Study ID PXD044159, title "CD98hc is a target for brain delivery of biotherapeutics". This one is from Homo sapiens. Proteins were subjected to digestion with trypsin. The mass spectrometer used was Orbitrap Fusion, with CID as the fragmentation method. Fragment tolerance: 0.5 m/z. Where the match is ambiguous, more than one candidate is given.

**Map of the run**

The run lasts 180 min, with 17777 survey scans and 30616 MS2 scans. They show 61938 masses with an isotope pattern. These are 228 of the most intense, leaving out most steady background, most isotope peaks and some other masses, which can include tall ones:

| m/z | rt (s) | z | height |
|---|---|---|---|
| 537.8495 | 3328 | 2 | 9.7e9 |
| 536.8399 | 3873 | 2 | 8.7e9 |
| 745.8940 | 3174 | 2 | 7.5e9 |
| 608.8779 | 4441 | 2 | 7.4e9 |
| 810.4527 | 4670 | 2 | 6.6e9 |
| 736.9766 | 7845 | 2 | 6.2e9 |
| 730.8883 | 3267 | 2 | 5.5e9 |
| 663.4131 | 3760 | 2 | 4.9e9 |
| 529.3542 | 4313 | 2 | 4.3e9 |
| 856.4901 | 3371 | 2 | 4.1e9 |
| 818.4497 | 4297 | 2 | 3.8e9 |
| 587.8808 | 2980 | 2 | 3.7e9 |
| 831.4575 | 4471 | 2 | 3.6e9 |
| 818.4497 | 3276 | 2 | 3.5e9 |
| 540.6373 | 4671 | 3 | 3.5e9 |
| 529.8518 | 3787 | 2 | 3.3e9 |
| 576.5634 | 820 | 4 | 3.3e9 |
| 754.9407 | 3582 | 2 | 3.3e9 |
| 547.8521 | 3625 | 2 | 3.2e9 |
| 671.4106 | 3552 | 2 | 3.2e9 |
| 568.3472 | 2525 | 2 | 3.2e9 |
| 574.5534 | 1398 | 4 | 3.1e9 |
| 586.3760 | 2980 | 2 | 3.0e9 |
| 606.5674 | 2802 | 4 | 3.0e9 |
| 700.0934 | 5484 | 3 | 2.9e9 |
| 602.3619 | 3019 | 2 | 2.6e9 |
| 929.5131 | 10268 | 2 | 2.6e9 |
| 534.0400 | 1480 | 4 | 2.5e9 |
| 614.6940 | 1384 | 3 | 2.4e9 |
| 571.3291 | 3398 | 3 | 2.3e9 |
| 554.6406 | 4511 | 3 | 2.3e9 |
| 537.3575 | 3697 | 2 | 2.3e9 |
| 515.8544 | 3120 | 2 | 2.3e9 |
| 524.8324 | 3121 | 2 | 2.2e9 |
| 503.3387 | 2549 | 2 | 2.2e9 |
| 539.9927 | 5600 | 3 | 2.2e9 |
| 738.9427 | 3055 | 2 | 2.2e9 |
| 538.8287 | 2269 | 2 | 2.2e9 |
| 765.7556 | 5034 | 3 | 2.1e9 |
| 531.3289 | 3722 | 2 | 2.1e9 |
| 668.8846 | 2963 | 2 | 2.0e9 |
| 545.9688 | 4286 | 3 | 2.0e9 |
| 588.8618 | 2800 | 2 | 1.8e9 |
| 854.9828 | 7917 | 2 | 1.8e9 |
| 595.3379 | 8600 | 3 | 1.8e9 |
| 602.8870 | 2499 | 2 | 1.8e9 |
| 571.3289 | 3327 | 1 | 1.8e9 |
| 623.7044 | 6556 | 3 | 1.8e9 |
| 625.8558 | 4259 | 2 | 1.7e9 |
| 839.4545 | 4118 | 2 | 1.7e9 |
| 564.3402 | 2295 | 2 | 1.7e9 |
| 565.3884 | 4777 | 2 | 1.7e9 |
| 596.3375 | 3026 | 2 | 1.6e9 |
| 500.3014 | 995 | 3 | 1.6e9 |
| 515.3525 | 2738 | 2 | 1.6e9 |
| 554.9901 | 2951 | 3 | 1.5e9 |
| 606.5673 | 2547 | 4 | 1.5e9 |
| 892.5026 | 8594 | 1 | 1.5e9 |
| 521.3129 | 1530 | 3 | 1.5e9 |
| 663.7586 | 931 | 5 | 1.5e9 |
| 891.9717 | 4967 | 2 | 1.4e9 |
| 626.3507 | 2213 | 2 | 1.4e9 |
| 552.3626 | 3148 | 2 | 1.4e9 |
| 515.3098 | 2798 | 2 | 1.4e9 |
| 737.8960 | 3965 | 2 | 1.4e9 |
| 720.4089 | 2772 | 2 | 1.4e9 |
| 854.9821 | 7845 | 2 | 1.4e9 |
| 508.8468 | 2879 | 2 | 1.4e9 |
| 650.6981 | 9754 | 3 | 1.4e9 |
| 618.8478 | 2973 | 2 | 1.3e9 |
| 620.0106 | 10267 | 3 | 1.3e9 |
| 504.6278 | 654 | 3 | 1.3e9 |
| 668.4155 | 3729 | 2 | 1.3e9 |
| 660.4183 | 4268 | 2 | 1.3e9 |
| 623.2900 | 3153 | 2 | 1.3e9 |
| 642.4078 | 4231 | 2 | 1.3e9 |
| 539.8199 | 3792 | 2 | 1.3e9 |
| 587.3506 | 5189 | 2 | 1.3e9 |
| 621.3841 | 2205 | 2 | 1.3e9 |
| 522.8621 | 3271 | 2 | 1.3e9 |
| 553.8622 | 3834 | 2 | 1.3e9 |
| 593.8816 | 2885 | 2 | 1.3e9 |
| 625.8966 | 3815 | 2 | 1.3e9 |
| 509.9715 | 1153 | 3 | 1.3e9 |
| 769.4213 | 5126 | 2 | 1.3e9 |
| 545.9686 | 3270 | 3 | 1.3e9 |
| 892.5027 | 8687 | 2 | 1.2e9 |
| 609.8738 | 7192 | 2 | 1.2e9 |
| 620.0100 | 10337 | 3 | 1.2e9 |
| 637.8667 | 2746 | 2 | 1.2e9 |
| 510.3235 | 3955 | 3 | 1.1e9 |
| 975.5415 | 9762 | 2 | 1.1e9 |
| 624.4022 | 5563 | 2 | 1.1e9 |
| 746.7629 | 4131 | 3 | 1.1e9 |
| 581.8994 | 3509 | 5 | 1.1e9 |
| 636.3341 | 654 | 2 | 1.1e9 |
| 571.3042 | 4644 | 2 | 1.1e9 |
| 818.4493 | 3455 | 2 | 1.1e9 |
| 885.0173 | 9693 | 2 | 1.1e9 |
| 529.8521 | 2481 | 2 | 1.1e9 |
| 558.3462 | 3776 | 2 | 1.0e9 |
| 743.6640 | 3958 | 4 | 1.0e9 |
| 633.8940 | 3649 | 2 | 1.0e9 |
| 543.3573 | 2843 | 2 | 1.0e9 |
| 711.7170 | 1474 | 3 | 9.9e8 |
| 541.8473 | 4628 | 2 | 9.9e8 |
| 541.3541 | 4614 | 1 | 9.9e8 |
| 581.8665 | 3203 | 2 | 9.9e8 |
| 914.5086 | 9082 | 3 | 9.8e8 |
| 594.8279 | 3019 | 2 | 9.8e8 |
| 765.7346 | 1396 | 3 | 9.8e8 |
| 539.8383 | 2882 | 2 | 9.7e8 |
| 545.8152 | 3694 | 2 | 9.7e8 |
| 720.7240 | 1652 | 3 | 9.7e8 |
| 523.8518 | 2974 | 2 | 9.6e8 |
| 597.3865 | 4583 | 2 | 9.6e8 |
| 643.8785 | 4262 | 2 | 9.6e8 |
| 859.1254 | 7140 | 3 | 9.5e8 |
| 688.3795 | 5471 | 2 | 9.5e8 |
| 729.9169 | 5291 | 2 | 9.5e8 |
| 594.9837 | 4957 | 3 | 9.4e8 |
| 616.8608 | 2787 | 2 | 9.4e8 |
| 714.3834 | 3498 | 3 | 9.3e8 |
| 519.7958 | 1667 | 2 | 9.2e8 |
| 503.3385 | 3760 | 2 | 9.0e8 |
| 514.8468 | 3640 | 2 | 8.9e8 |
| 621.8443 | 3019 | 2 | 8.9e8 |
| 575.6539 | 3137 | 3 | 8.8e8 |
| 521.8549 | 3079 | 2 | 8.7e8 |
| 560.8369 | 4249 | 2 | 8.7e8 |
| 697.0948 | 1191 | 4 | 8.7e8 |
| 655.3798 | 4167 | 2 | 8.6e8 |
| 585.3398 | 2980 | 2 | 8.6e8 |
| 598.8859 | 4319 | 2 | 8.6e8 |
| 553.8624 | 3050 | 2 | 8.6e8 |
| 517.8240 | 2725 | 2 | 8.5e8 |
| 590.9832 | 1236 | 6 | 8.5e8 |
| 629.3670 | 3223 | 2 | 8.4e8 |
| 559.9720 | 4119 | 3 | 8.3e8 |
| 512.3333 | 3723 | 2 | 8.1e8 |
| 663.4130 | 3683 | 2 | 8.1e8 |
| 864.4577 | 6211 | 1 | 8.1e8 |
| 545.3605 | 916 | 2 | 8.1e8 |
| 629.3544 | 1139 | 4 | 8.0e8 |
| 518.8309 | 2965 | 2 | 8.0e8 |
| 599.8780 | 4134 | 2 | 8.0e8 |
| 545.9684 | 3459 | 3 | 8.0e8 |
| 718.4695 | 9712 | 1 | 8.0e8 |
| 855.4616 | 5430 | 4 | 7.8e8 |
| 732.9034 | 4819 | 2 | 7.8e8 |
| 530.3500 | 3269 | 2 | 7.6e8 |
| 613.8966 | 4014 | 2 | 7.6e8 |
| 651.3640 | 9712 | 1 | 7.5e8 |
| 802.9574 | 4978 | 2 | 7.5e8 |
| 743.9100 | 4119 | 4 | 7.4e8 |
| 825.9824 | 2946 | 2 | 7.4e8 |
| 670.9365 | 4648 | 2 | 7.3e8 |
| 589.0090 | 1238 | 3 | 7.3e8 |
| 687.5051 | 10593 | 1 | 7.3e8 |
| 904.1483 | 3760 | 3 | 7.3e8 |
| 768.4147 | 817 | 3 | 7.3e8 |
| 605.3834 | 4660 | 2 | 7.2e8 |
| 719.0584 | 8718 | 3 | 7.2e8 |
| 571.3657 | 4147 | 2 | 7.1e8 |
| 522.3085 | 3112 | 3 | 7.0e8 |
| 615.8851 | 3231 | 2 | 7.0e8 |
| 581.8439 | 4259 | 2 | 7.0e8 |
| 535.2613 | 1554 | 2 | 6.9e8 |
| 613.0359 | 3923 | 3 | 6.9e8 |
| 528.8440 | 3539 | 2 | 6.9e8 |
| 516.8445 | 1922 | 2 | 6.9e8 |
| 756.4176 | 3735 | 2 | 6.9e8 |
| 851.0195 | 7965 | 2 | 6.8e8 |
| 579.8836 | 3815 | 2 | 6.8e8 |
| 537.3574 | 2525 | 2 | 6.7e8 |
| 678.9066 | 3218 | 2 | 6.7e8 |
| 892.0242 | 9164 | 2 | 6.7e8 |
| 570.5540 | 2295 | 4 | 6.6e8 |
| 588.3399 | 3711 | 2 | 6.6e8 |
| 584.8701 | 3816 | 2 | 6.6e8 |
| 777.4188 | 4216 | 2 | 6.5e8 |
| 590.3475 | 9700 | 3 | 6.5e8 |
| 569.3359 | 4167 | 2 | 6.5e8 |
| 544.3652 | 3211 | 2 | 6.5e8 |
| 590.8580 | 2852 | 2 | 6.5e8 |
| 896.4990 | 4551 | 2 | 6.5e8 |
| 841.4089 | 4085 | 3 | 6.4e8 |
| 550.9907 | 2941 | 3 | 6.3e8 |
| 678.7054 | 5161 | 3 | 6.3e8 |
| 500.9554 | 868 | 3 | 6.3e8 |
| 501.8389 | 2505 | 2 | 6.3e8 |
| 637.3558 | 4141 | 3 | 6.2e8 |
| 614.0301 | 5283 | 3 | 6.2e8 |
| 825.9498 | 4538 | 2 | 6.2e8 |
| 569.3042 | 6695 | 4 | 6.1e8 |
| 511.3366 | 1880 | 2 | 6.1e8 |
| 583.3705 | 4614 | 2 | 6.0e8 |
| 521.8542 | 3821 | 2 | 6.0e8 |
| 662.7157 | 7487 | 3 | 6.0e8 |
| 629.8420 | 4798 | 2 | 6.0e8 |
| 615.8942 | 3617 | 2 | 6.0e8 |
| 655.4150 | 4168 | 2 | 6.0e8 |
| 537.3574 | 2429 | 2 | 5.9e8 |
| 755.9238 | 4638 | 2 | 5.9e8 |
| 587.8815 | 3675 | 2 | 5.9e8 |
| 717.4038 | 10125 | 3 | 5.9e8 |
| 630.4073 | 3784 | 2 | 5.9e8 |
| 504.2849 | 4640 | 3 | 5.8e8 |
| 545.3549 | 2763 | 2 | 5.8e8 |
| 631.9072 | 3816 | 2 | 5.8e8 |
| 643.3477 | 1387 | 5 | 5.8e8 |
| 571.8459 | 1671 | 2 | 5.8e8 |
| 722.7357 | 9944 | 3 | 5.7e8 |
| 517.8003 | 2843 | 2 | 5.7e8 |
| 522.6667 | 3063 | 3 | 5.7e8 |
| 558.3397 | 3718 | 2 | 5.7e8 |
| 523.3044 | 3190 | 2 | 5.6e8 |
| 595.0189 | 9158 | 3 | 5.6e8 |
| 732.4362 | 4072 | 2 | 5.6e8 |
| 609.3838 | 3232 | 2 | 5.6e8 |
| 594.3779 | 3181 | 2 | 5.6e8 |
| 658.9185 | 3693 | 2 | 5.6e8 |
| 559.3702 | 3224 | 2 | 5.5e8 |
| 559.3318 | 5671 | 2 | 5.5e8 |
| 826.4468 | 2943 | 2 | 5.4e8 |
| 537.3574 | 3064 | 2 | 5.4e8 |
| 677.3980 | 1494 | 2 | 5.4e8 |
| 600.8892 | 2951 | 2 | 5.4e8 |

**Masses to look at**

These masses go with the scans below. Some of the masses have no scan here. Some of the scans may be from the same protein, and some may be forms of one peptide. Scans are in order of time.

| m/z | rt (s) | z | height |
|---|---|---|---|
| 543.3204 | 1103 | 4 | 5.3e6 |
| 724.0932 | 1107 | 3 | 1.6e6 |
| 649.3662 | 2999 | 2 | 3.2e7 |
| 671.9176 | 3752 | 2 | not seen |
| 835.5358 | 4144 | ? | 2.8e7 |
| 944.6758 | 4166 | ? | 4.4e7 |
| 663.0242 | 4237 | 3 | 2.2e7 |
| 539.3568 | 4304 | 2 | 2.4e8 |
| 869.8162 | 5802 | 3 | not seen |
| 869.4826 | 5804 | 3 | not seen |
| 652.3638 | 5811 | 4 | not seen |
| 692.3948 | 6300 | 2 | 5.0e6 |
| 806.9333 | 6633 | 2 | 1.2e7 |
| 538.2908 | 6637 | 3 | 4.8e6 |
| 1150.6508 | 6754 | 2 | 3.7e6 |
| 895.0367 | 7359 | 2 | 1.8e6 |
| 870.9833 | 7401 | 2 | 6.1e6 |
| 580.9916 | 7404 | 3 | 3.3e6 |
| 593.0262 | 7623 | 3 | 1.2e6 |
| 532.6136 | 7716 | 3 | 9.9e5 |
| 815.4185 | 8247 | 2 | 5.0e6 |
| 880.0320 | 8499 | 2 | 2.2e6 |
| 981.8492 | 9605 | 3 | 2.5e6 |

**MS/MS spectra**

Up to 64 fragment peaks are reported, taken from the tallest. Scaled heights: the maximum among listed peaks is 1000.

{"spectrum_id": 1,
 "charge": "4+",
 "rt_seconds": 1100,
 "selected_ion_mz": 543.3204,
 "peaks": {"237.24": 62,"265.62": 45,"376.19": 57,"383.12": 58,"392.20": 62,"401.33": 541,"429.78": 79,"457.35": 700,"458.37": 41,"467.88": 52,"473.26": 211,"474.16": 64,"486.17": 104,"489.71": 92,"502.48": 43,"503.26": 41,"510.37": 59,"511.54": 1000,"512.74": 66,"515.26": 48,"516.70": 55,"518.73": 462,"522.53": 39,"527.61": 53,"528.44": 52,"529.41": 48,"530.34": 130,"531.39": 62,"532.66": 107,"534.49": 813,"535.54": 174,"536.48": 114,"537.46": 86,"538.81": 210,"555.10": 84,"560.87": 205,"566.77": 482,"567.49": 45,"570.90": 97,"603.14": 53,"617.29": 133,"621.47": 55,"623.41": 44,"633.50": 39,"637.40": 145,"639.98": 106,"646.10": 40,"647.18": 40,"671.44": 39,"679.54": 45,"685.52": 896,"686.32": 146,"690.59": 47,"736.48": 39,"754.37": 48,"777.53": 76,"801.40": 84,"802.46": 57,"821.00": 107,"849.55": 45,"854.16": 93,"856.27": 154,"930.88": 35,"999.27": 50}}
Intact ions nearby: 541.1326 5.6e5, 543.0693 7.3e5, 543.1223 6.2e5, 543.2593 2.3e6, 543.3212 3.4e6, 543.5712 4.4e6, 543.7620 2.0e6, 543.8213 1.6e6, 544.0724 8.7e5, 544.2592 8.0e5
Annotated peaks:
y1	376.19
y6++	401.33
b9+++	457.35
y2	473.26
y2 M+1	474.16
b10+++	489.71
b11+++	518.73
y3	530.34
parent-H2O++++	538.81
b13+++	566.77
y4	617.29
b8++	621.47
b9++	685.52
b11++	777.53
y6	801.40
b12++	821.00
b13++	849.55
Sequence: (tmt)-K(tmt)RDGTPGAQPSSGPK(tmt) (high, 99%)

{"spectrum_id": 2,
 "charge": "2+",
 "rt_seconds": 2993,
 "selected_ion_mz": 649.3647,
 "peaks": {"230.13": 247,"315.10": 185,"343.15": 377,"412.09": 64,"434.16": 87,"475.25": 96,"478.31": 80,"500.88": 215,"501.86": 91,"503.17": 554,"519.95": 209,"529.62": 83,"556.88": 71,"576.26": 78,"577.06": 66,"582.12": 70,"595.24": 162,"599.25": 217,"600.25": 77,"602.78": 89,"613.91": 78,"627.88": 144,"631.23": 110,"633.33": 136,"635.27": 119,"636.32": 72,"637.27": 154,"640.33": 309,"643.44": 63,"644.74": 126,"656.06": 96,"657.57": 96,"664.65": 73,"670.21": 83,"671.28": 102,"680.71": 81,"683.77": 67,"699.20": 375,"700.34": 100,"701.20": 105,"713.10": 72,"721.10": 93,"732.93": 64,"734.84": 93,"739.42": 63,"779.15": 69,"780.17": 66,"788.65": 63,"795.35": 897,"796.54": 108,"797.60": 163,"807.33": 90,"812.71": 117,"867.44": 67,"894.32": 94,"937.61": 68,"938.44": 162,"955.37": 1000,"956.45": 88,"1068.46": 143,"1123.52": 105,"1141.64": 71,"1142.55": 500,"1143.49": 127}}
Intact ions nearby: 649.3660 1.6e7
Annotated peaks:
a1	315.10
b1	343.15
a2	475.25
y10++	478.31
b2	503.17
y7	599.25
b3	600.25
parent-H2O++	640.33
a4	671.28
b4	699.20
b4 M+1	700.34
y9	795.35
y9 M+1	796.54
b6	867.44
b7	938.44
y10	955.37
y10 M+1	956.45
b10	1123.52
Sequence: (tmt)-LC(cam)PVPAAGGAR (high, 99%)

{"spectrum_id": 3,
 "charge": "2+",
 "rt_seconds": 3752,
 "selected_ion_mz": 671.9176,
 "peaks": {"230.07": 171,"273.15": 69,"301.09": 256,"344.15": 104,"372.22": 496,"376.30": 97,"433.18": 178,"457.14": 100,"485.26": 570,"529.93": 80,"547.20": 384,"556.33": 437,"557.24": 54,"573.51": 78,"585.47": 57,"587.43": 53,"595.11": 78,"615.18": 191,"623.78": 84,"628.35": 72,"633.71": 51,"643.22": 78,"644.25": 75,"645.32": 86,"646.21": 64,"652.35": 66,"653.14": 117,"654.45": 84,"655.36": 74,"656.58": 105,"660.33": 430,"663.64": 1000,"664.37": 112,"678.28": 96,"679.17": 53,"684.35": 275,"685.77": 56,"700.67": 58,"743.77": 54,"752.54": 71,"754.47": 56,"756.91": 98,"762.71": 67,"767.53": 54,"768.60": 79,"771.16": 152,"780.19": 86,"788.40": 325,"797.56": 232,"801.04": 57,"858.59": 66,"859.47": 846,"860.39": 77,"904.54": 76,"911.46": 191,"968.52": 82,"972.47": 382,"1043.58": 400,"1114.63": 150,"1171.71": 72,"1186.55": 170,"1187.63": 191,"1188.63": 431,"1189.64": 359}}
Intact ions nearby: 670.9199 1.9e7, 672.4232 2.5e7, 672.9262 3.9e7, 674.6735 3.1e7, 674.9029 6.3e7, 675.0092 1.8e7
Annotated peaks: no assignments
Sequence: no confident match

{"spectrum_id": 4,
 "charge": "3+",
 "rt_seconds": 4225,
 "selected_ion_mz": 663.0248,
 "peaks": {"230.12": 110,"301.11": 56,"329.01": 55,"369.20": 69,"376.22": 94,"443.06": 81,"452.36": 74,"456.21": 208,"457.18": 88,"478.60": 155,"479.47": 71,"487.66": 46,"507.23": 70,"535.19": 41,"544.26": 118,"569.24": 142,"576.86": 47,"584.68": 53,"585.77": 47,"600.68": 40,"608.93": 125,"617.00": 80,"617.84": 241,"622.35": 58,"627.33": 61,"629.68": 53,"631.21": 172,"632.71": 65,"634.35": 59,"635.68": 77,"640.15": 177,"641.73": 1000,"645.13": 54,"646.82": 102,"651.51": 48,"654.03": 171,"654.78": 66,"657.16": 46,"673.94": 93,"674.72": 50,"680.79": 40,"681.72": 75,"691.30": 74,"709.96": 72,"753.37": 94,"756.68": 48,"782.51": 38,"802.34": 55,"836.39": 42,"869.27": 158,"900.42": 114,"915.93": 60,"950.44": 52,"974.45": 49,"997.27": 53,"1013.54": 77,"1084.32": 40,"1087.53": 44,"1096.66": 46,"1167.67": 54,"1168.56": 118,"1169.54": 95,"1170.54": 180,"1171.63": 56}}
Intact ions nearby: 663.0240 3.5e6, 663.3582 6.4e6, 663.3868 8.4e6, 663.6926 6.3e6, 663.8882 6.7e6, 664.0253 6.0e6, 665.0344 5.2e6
Annotated peaks:
b1	301.11
y3	369.20
y4	456.21
y4 M+1	457.18
b8-H2O++	478.60
b8++	487.66
y9++	507.23
b9-H2O++	535.19
b9++	544.26
y5	569.24
b10-H2O++	608.93
b10++	617.84
y6-H2O	622.35
y6	640.15
b12++	709.96
y7	753.37
b6	802.34
y8	900.42
b8	974.45
y9	1013.54
b9	1087.53
y11-NH3	1168.56
y11-NH3 M+1	1169.54
Sequence: (tmt)-ASQTGQTALM(ox)LAISHGR (high, 99%)

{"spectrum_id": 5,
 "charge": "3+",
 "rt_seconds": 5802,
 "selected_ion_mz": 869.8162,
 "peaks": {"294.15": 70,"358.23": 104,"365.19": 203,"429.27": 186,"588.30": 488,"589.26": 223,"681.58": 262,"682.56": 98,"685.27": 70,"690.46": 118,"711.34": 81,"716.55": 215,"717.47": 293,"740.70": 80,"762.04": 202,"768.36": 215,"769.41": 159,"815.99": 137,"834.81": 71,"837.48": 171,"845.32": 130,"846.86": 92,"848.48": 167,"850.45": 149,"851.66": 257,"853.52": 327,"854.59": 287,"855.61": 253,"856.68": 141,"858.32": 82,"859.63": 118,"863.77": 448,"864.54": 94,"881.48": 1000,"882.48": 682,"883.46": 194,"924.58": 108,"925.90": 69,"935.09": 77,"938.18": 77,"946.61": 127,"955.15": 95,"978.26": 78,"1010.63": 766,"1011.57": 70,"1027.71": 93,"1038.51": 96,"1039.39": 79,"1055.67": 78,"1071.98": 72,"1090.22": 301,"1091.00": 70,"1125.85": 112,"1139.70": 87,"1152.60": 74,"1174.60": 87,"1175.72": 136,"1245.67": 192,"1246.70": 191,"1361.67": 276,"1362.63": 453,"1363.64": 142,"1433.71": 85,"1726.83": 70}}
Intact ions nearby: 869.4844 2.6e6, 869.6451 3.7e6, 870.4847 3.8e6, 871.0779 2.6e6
Annotated peaks:
b1	358.23
b2	429.27
y5	588.30
y5 M+1	589.26
b5	711.34
y13++	717.47
b6	768.36
y7	853.52
b7	881.48
b7 M+1	882.48
y8	924.58
b17++	946.61
b18++	1010.63
y21++	1090.22
y22++	1125.85
y10	1152.60
b10	1174.60
b11	1245.67
y12	1362.63
y12 M+1	1363.64
y13	1433.71
y16	1726.83
Sequence: (tmt)-QAPGQGLPPVAPILN(deam)AHQPSTQR (fairly high, 85%) or (tmt)-QAPGQGLPPVAPILNAHQ(deam)PSTQR (very low, 5%)
Same sequence; the site is what is uncertain.

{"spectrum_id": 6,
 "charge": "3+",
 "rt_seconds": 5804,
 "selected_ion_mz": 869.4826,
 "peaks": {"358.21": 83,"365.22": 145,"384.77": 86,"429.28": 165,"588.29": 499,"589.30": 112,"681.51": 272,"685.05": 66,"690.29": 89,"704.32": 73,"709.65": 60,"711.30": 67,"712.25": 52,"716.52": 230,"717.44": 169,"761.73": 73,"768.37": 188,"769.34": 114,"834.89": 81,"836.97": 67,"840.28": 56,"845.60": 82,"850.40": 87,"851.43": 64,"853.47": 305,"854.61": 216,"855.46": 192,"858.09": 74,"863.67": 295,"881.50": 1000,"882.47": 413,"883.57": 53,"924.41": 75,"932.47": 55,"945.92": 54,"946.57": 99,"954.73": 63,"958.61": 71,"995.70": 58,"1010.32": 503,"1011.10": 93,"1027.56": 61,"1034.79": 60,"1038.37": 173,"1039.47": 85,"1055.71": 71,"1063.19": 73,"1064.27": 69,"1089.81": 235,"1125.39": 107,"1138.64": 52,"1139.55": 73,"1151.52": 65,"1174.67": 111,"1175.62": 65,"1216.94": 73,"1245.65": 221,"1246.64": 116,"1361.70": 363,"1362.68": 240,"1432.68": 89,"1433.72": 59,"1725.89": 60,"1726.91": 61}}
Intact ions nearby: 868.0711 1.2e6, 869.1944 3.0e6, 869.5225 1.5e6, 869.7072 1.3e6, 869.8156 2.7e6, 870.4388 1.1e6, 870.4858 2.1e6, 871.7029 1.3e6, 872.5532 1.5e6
Against scan 5, the neutral mass is about 1.00 Da lighter. Shared peaks include that scan's b10, b11, b18++, y5, y7, y8, y21++ and y22++.
Annotated peaks:
b1	358.21
b6++	384.77
b2	429.28
y5	588.29
y5 M+1	589.30
y12++	681.51
b5	711.30
b6	768.37
b6 M+1	769.34
y7	853.47
y7 M+1	854.61
b7	881.50
b7 M+1	882.47
y8	924.41
b17++	945.92
b18++	1010.32
y9	1038.37
y9 M+1	1039.47
y21++	1089.81
y22++	1125.39
y10	1151.52
b10	1174.67
b10 M+1	1175.62
b22++	1216.94
b11	1245.65
b11 M+1	1246.64
y12	1361.70
y12 M+1	1362.68
y13	1432.68
y13 M+1	1433.72
y16	1725.89
y16 M+1	1726.91
Sequence: (tmt)-QAPGQGLPPVAPILNAHQPSTQR (high, 99%)

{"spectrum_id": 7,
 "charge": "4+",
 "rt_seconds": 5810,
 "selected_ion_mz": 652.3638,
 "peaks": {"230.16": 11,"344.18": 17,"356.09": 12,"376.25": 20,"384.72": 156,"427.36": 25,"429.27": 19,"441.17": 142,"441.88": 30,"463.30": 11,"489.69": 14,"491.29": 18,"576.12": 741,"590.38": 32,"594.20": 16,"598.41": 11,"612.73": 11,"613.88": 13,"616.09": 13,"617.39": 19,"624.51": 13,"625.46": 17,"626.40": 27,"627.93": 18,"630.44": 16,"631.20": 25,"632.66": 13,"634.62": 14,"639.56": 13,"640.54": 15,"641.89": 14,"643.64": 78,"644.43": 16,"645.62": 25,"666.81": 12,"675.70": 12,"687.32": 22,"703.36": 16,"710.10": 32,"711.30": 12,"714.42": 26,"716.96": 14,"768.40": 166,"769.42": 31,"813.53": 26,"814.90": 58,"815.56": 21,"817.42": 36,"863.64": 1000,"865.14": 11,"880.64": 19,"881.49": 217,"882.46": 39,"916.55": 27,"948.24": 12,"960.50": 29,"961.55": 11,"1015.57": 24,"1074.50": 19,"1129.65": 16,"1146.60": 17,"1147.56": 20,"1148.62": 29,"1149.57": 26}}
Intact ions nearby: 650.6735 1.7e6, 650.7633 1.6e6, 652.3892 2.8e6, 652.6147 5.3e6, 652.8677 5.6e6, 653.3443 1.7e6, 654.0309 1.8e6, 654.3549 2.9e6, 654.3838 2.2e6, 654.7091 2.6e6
Same neutral mass as scan 6, in a different charge state and at about the same time. The peaks in common include scan 6's b6, b6++ and b7.
Annotated peaks:
b6++	384.72
y7++	427.36
b7++	441.17
y16+++	576.12
b6	768.40
b6 M+1	769.42
y15++	814.90
y16++	863.64
b7	881.49
b7 M+1	882.46
b8-H2O	960.50
b8-H2O M+1	961.55
Sequence: (tmt)-QAPGQGLPPVAPILNAHQPSTQR (high, 99%)

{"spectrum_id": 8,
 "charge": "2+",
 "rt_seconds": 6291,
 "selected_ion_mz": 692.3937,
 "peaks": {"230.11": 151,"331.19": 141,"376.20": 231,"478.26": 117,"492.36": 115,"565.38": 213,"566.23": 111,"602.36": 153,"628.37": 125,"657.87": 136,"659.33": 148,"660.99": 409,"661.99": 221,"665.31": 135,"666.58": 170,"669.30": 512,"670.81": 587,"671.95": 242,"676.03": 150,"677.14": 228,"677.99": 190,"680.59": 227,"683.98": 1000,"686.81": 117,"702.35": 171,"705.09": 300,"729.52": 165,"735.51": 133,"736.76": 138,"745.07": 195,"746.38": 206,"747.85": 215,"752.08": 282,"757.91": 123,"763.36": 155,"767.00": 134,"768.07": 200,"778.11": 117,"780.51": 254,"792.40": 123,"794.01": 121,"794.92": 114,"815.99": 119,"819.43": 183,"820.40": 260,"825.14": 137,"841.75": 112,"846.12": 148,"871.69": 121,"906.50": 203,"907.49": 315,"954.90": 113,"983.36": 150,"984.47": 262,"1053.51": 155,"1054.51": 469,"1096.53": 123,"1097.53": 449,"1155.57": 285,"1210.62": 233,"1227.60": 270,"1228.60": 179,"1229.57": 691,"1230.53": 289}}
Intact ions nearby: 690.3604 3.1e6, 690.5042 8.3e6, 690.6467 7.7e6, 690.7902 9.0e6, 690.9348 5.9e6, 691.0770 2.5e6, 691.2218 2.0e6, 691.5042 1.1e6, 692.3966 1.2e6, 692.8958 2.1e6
Annotated peaks:
b1	331.19
b2	478.26
b3	565.38
b5	763.36
y7	819.43
y8	906.50
b7	983.36
y9	1053.51
b8	1096.53
Sequence: (tmt)-TFSPTYGLLR (high, 99%)

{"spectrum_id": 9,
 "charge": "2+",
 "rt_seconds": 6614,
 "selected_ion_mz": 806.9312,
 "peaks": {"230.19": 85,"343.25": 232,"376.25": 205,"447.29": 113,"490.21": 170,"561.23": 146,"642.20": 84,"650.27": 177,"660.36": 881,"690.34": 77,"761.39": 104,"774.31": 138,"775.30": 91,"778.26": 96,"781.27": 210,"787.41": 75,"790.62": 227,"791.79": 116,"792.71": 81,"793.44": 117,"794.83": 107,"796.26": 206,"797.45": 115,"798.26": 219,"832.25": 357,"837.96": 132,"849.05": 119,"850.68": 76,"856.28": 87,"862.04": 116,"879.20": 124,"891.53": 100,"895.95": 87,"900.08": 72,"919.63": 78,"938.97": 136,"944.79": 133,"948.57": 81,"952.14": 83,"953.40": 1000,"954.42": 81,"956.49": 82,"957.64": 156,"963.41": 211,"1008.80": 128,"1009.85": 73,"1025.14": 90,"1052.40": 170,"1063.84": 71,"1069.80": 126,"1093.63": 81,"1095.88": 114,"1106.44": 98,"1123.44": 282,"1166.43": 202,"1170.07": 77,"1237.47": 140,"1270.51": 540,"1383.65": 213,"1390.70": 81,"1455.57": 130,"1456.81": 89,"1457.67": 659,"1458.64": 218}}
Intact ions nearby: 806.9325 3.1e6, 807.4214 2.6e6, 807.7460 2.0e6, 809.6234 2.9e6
Annotated peaks:
b1	343.25
y1	376.25
y2	447.29
b2	490.21
y3	561.23
b3	650.27
y4	660.36
b4	781.27
y6	832.25
b6	953.40
b6 M+1	954.42
y7	963.41
b7	1052.40
y8-NH3	1106.44
y8	1123.44
b8	1166.43
b9	1237.47
y9	1270.51
Sequence: (tmt)-LFC(cam)MGDVNAK(tmt) (high, 99%)

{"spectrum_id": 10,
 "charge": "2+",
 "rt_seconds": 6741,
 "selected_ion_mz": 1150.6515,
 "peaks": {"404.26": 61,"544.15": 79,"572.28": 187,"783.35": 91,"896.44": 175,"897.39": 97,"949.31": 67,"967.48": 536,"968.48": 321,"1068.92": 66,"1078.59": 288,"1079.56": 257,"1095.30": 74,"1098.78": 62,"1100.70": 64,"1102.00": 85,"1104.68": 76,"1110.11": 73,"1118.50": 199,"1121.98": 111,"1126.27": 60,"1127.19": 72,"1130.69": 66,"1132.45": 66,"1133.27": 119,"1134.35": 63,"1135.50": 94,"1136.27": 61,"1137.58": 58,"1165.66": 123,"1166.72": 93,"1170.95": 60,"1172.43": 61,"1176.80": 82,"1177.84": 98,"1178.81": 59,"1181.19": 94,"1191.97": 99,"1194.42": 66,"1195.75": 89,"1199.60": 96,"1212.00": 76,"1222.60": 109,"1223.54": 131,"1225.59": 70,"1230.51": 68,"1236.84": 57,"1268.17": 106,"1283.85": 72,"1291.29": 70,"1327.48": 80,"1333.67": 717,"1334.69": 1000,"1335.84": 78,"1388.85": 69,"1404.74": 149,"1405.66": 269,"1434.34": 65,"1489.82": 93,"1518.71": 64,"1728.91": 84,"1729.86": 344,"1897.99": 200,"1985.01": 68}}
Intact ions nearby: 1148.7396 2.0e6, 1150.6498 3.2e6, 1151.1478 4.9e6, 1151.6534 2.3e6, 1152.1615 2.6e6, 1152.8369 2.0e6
Annotated peaks:
b2	404.26
a4	544.15
b4	572.28
b6	783.35
b7	896.44
b7 M+1	897.39
b8	967.48
b8 M+1	968.48
y10	1078.59
b10-NH3	1118.50
b10	1135.50
y11	1165.66
y11 M+1	1166.72
b11	1222.60
y13	1333.67
y14	1404.74
y17	1728.91
Sequence: (tmt)-SSPAPNLAPASPGPAQLQLVR (fairly high, 90%)

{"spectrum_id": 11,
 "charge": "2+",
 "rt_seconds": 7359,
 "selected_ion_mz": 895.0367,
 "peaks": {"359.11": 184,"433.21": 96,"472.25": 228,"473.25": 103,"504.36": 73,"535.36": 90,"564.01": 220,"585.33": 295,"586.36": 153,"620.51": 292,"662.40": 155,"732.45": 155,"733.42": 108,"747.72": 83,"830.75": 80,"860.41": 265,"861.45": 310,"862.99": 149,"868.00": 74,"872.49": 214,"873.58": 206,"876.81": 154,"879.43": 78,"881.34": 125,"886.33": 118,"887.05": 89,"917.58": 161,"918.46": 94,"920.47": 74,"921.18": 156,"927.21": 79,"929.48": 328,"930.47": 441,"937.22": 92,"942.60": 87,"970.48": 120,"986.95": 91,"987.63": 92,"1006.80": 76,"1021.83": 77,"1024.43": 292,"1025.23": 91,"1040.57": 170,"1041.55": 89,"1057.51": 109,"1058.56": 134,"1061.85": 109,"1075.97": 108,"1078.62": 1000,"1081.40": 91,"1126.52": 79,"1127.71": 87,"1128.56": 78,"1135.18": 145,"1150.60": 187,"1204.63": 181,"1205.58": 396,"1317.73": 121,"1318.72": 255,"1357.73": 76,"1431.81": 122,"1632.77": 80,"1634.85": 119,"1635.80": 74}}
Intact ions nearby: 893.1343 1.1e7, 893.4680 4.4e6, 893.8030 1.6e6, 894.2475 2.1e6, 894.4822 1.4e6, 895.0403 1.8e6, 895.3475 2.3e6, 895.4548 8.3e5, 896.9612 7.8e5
Annotated peaks:
b1	359.11
y2	433.21
b2	472.25
y3	504.36
b3	585.33
y5	662.40
b4	732.45
b5	860.41
y7	872.49
b6	917.58
b6 M+1	918.46
y8	929.48
y9-NH3	1040.57
y9-NH3 M+1	1041.55
y9	1057.51
b8	1127.71
b8 M+1	1128.56
y10	1204.63
y11	1317.73
Sequence: (tmt)-EIIFQGPISAAGK(tmt) (high, 99%)

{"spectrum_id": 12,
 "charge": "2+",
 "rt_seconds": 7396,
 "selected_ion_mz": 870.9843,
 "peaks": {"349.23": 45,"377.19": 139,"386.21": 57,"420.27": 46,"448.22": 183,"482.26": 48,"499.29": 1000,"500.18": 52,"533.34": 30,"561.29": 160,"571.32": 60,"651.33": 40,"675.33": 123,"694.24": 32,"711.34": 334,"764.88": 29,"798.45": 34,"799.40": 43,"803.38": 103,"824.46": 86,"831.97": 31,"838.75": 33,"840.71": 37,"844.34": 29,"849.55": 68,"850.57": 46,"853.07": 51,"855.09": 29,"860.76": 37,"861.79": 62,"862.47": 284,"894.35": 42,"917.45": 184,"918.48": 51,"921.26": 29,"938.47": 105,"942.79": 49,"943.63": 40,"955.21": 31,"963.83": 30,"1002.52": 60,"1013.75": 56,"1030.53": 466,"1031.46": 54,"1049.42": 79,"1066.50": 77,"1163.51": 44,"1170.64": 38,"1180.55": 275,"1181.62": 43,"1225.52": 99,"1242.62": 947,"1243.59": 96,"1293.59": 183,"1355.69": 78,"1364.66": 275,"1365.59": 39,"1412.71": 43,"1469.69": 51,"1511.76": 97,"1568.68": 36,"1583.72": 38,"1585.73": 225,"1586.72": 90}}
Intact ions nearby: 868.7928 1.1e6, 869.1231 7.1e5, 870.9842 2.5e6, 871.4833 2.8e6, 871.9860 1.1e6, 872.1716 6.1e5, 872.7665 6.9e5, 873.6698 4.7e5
Annotated peaks:
a1	349.23
b1	377.19
y4	386.21
a2	420.27
b2	448.22
y5-NH3	482.26
y5	499.29
y5 M+1	500.18
a3	533.34
b3	561.29
b4	675.33
y7-NH3	694.24
y7	711.34
b5	803.38
y8	824.46
b6	917.45
b6 M+1	918.48
y9	938.47
a7	1002.52
b7	1030.53
b7 M+1	1031.46
y10-NH3	1049.42
y10	1066.50
y11-NH3	1163.51
y11	1180.55
y11 M+1	1181.62
b9-NH3	1225.52
b9	1242.62
b9 M+1	1243.59
y12	1293.59
b10	1355.69
y13	1364.66
y13 M+1	1365.59
b11	1412.71
b12	1469.69
Sequence: (tmt)-FALNQNLPDLGGPR (high, 99%)

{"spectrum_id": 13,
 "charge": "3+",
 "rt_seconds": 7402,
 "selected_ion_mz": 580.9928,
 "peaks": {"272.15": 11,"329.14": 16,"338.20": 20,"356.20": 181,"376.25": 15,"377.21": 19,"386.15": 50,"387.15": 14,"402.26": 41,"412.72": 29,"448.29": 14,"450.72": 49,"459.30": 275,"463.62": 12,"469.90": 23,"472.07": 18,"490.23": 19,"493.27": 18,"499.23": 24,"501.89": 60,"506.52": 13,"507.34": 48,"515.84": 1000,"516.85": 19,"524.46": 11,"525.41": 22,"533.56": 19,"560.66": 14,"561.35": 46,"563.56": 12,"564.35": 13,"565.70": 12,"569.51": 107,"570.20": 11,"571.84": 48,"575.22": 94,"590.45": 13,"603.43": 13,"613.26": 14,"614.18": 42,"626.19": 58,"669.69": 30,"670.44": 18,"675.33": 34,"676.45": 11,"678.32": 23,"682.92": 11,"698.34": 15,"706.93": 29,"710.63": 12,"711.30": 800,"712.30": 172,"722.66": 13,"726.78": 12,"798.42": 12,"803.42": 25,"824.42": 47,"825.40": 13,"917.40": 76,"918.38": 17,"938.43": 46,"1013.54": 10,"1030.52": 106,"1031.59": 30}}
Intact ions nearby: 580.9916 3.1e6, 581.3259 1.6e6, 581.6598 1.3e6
Same neutral mass as scan 12, in a different charge state and at about the same time. The peaks in common include that scan's b5, b6, b7, y4, y5, y7, y8 and y9.
Annotated peaks:
y7++	356.20
y4	386.15
y4 M+1	387.15
y8++	412.72
b6++	459.30
y9++	469.90
y5	499.23
b7++	515.84
b3	561.35
parent-H2O+++	575.22
y6	614.18
b4	675.33
b4 M+1	676.45
b10++	678.32
b11++	706.93
y7	711.30
y7 M+1	712.30
b5	803.42
y8	824.42
y8 M+1	825.40
b6	917.40
b6 M+1	918.38
y9	938.43
b7	1030.52
b7 M+1	1031.59
Sequence: (tmt)-FALNQNLPDLGGPR (high, 99%)

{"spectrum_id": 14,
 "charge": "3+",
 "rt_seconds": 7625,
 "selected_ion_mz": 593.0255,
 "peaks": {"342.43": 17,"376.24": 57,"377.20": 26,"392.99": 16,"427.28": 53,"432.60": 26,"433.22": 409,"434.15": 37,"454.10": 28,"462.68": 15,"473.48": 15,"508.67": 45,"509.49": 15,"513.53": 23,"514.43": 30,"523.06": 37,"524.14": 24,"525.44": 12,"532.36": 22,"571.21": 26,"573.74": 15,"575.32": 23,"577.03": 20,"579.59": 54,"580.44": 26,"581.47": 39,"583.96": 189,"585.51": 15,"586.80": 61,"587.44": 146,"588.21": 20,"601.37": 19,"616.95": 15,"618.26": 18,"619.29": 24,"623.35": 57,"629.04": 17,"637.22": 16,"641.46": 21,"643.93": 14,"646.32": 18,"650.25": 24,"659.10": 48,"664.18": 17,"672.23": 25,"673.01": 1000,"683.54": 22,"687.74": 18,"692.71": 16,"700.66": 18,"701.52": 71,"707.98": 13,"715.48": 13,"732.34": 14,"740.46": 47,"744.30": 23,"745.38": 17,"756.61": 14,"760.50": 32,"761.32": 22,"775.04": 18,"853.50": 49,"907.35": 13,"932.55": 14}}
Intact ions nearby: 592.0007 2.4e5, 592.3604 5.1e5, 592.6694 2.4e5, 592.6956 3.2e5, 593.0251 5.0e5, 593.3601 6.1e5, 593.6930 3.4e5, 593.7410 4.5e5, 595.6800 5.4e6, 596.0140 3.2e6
Annotated peaks:
y1	376.24
y2	433.22
y2 M+1	434.15
y3	532.36
parent-H2O+++	587.44
b11++	673.01
b5	683.54
b6	740.46
b7	853.50
Sequence: (tmt)-AVLVAGLYDNVGK(tmt) (high, 99%)

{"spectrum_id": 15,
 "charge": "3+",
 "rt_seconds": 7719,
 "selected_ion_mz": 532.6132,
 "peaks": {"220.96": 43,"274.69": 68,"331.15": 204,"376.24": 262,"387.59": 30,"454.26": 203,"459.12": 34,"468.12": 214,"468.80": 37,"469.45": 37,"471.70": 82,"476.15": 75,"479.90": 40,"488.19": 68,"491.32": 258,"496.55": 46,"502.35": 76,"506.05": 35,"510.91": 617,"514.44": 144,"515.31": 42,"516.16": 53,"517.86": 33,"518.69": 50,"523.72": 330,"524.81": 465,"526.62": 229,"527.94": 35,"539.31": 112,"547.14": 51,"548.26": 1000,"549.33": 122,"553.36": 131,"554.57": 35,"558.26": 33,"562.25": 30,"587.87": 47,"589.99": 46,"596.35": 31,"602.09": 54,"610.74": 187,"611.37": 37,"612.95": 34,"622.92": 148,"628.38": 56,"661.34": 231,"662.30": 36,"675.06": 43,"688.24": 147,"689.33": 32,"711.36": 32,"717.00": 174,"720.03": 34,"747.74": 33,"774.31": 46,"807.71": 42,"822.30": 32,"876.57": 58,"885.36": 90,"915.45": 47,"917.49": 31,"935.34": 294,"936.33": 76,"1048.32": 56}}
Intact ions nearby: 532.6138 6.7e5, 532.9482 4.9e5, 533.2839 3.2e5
Annotated peaks:
b2	220.96
y4++	331.15
y1	376.24
b7++	468.12
y2	491.32
b8++	524.81
parent-H2O+++	526.62
y3	548.26
y3 M+1	549.33
b9++	553.36
b10++	610.74
y8++	622.92
y4	661.34
y4 M+1	662.30
y9++	688.24
y10++	717.00
b6	822.30
b7	935.34
b7 M+1	936.33
Sequence: YGMWHFLLGDK(tmt) (high, 99%)

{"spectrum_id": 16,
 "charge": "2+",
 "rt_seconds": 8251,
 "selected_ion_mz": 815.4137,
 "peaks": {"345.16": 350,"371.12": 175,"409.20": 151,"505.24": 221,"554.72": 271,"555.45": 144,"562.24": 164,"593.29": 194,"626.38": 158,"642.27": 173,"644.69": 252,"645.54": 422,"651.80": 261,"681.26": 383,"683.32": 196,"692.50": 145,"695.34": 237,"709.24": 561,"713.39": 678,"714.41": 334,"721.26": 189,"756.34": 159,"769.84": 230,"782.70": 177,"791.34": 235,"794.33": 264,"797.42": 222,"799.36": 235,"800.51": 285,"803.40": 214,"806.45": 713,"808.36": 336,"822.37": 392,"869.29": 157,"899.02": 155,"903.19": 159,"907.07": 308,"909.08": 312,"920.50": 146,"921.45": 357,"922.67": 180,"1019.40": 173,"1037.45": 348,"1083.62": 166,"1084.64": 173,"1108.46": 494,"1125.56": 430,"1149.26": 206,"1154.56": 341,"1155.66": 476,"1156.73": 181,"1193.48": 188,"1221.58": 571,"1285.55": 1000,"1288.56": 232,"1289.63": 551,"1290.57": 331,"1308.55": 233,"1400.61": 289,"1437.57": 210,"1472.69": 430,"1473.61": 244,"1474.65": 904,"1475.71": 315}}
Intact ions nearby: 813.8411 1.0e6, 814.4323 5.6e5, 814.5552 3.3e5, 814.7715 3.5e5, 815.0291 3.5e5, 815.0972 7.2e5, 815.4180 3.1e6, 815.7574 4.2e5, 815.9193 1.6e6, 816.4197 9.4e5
Annotated peaks:
b1	345.16
y3	409.20
b2 or y4-NH3	505.24
b3	562.24
y5	593.29
a4	681.26
b4	709.24
y6	721.26
y7-NH3	791.34
a5	794.33
parent-H2O++	806.45
y7	808.36
b5	822.37
y8	921.45
b7-H2O	1019.40
b7	1037.45
b8	1108.46
y10	1125.56
b9	1221.58
y11	1285.55
b10	1308.55
b11-H2O	1437.57
Sequence: (tmt)-DC(cam)GFLSQALSFR (high, 99%)

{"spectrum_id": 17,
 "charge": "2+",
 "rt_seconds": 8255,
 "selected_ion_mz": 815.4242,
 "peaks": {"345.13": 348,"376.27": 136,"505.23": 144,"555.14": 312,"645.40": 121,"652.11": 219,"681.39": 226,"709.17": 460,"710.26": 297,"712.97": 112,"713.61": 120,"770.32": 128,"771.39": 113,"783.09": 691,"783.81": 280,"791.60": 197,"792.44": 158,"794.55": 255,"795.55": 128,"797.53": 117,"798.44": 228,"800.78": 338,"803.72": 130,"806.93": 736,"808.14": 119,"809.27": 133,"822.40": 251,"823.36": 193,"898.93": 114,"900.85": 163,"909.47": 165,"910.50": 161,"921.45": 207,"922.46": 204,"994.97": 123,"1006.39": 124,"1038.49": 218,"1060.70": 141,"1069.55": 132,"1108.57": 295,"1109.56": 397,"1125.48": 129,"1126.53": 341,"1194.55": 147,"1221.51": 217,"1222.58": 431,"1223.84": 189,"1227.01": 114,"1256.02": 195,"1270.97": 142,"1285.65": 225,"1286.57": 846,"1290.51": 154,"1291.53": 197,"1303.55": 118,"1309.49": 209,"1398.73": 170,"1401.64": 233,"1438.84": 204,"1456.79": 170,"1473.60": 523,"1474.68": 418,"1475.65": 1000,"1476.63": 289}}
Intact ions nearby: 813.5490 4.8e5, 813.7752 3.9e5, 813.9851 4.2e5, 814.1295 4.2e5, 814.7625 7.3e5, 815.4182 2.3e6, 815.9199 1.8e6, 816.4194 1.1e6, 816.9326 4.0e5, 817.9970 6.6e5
The same precursor as scan 16 and at about the same time. Recurring here: scan 16's b1, b4, b5, b8, b9, y8, y10 and y11.
Annotated peaks:
b1	345.13
b2	505.23
a4	681.39
b4	709.17
b5	822.40
b6	909.47
y8	921.45
b8	1108.57
y10	1125.48
b9	1221.51
y11	1285.65
b10-NH3	1291.53
Sequence: (tmt)-DC(cam)GFLSQALSFR (fairly high, 90%)

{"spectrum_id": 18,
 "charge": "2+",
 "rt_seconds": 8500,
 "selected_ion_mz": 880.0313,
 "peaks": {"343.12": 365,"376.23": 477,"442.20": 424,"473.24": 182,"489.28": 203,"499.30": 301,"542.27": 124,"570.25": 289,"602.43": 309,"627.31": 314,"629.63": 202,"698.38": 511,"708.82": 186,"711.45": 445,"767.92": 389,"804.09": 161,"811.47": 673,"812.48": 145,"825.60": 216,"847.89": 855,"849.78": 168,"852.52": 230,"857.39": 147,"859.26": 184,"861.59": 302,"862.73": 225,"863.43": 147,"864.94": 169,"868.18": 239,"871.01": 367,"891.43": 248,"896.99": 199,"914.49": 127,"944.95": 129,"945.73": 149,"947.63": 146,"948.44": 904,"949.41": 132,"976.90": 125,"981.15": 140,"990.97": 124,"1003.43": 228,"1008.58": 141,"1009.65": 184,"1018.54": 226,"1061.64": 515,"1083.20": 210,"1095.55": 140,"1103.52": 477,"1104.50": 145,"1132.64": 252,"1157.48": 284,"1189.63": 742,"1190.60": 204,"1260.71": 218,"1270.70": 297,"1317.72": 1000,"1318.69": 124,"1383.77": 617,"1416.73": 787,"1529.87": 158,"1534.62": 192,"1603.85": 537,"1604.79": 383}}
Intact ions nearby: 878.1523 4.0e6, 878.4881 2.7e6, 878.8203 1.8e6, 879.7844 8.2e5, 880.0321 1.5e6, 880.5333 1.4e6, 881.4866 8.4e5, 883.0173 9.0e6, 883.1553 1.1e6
Annotated peaks:
b1	343.12
y1	376.23
b2	442.20
y2	489.28
b3	499.30
a4	542.27
b4	570.25
y3	602.43
b5	627.31
b6	698.38
y12++	708.82
b7	811.47
b7 M+1	812.48
parent-H2O++	871.01
y5	891.43
y6	948.44
y6 M+1	949.41
y7	1061.64
y8	1132.64
b10	1157.48
y9	1189.63
y9 M+1	1190.60
y10	1260.71
b11	1270.70
y11	1317.72
y11 M+1	1318.69
b12	1383.77
y12	1416.73
Sequence: (tmt)-LVGAGAIGC(cam)ELLK(tmt) (high, 99%)

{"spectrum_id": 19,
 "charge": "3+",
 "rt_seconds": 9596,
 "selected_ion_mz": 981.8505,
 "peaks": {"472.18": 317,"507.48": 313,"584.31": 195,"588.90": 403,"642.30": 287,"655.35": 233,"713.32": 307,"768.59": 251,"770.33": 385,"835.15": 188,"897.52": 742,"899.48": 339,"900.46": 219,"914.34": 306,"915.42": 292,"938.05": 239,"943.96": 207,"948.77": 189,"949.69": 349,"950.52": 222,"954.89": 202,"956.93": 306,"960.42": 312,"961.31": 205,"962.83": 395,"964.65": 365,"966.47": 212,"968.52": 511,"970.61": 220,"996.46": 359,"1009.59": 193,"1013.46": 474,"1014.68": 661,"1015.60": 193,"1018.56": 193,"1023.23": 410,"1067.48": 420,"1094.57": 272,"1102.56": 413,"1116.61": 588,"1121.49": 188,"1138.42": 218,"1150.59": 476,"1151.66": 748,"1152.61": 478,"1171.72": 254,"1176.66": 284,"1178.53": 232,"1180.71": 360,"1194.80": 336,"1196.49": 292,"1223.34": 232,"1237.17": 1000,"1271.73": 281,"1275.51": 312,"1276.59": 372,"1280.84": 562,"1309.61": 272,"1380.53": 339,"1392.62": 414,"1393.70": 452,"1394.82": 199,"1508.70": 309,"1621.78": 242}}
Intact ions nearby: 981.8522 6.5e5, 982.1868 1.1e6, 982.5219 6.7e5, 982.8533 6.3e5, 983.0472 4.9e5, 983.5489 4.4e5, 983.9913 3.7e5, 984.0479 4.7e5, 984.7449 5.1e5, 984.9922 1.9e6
Annotated peaks:
y4	472.18
y6	642.30
y7	713.32
y15++	835.15
b14++	897.52
y8	899.48
y8 M+1	900.46
b7	914.34
b16++	954.89
y17++	966.47
b8	1013.46
y9-H2O	1018.56
b17++	1023.23
y11	1150.59
b19++	1151.66
b9	1176.66
b10	1275.51
y13	1392.62
y13 M+1	1393.70
Sequence: (tmt)-QEELGGAVYVYLNQGGHWAGISPLR (fairly high, 90%)

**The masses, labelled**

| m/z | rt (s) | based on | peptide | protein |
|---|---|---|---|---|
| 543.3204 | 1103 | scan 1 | (tmt)-K(tmt)RDGTPGAQPSSGPK(tmt) | KANK3 |
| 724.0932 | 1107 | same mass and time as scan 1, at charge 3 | (tmt)-K(tmt)RDGTPGAQPSSGPK(tmt) | KANK3 |
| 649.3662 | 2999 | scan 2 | (tmt)-LC(cam)PVPAAGGAR | KANK3 |
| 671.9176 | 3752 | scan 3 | unknown | - |
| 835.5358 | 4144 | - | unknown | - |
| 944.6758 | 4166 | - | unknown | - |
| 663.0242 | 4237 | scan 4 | (tmt)-ASQTGQTALM(ox)LAISHGR | KANK3 |
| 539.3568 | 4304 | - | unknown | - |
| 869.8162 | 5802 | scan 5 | (tmt)-QAPGQGLPPVAPILN(deam)AHQPSTQR (site uncertain) | ITGA7 |
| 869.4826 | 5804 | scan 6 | (tmt)-QAPGQGLPPVAPILNAHQPSTQR | ITGA7 |
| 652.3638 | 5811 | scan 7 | (tmt)-QAPGQGLPPVAPILNAHQPSTQR | ITGA7 |
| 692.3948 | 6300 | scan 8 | (tmt)-TFSPTYGLLR | SYNM |
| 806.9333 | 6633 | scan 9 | (tmt)-LFC(cam)MGDVNAK(tmt) | KANK3 |
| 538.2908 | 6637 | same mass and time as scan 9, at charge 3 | (tmt)-LFC(cam)MGDVNAK(tmt) | KANK3 |
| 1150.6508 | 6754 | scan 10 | (tmt)-SSPAPNLAPASPGPAQLQLVR | KANK3 |
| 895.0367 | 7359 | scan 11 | (tmt)-EIIFQGPISAAGK(tmt) | SYNM |
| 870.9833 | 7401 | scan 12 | (tmt)-FALNQNLPDLGGPR | KANK3 |
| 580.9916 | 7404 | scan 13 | (tmt)-FALNQNLPDLGGPR | KANK3 |
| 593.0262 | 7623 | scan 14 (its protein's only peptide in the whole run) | (tmt)-AVLVAGLYDNVGK(tmt) | DHX29 (rests on one peptide) |
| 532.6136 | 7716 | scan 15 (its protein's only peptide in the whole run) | YGMWHFLLGDK(tmt) | NDUFA10 (rests on one peptide) |
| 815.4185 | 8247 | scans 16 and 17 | (tmt)-DC(cam)GFLSQALSFR | DLG4 |
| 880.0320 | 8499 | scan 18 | (tmt)-LVGAGAIGC(cam)ELLK(tmt) | UBA1 (or a close relative) |
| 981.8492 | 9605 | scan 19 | (tmt)-QEELGGAVYVYLNQGGHWAGISPLR | ITGA7 |

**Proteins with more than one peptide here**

- Scans 1, 2, 4, 9, 10, 12 and 13: 6 peptides of KN motif and ankyrin repeat domain-containing protein 3 (KANK3, Q6NY19). These scans cover residues 4-28, 167-187, 451-465 and 682-708 of its 821 residues.
- Scans 5, 6, 7 and 19: 2 peptides of Integrin alpha-7 (ITGA7, Q13683). These scans cover residues 392-416 and 649-671 of its 1181 residues.
- Scans 8 and 11: 2 peptides of Synemin (SYNM, O15061). These scans cover residues 427-436 and 1233-1245 of its 1565 residues.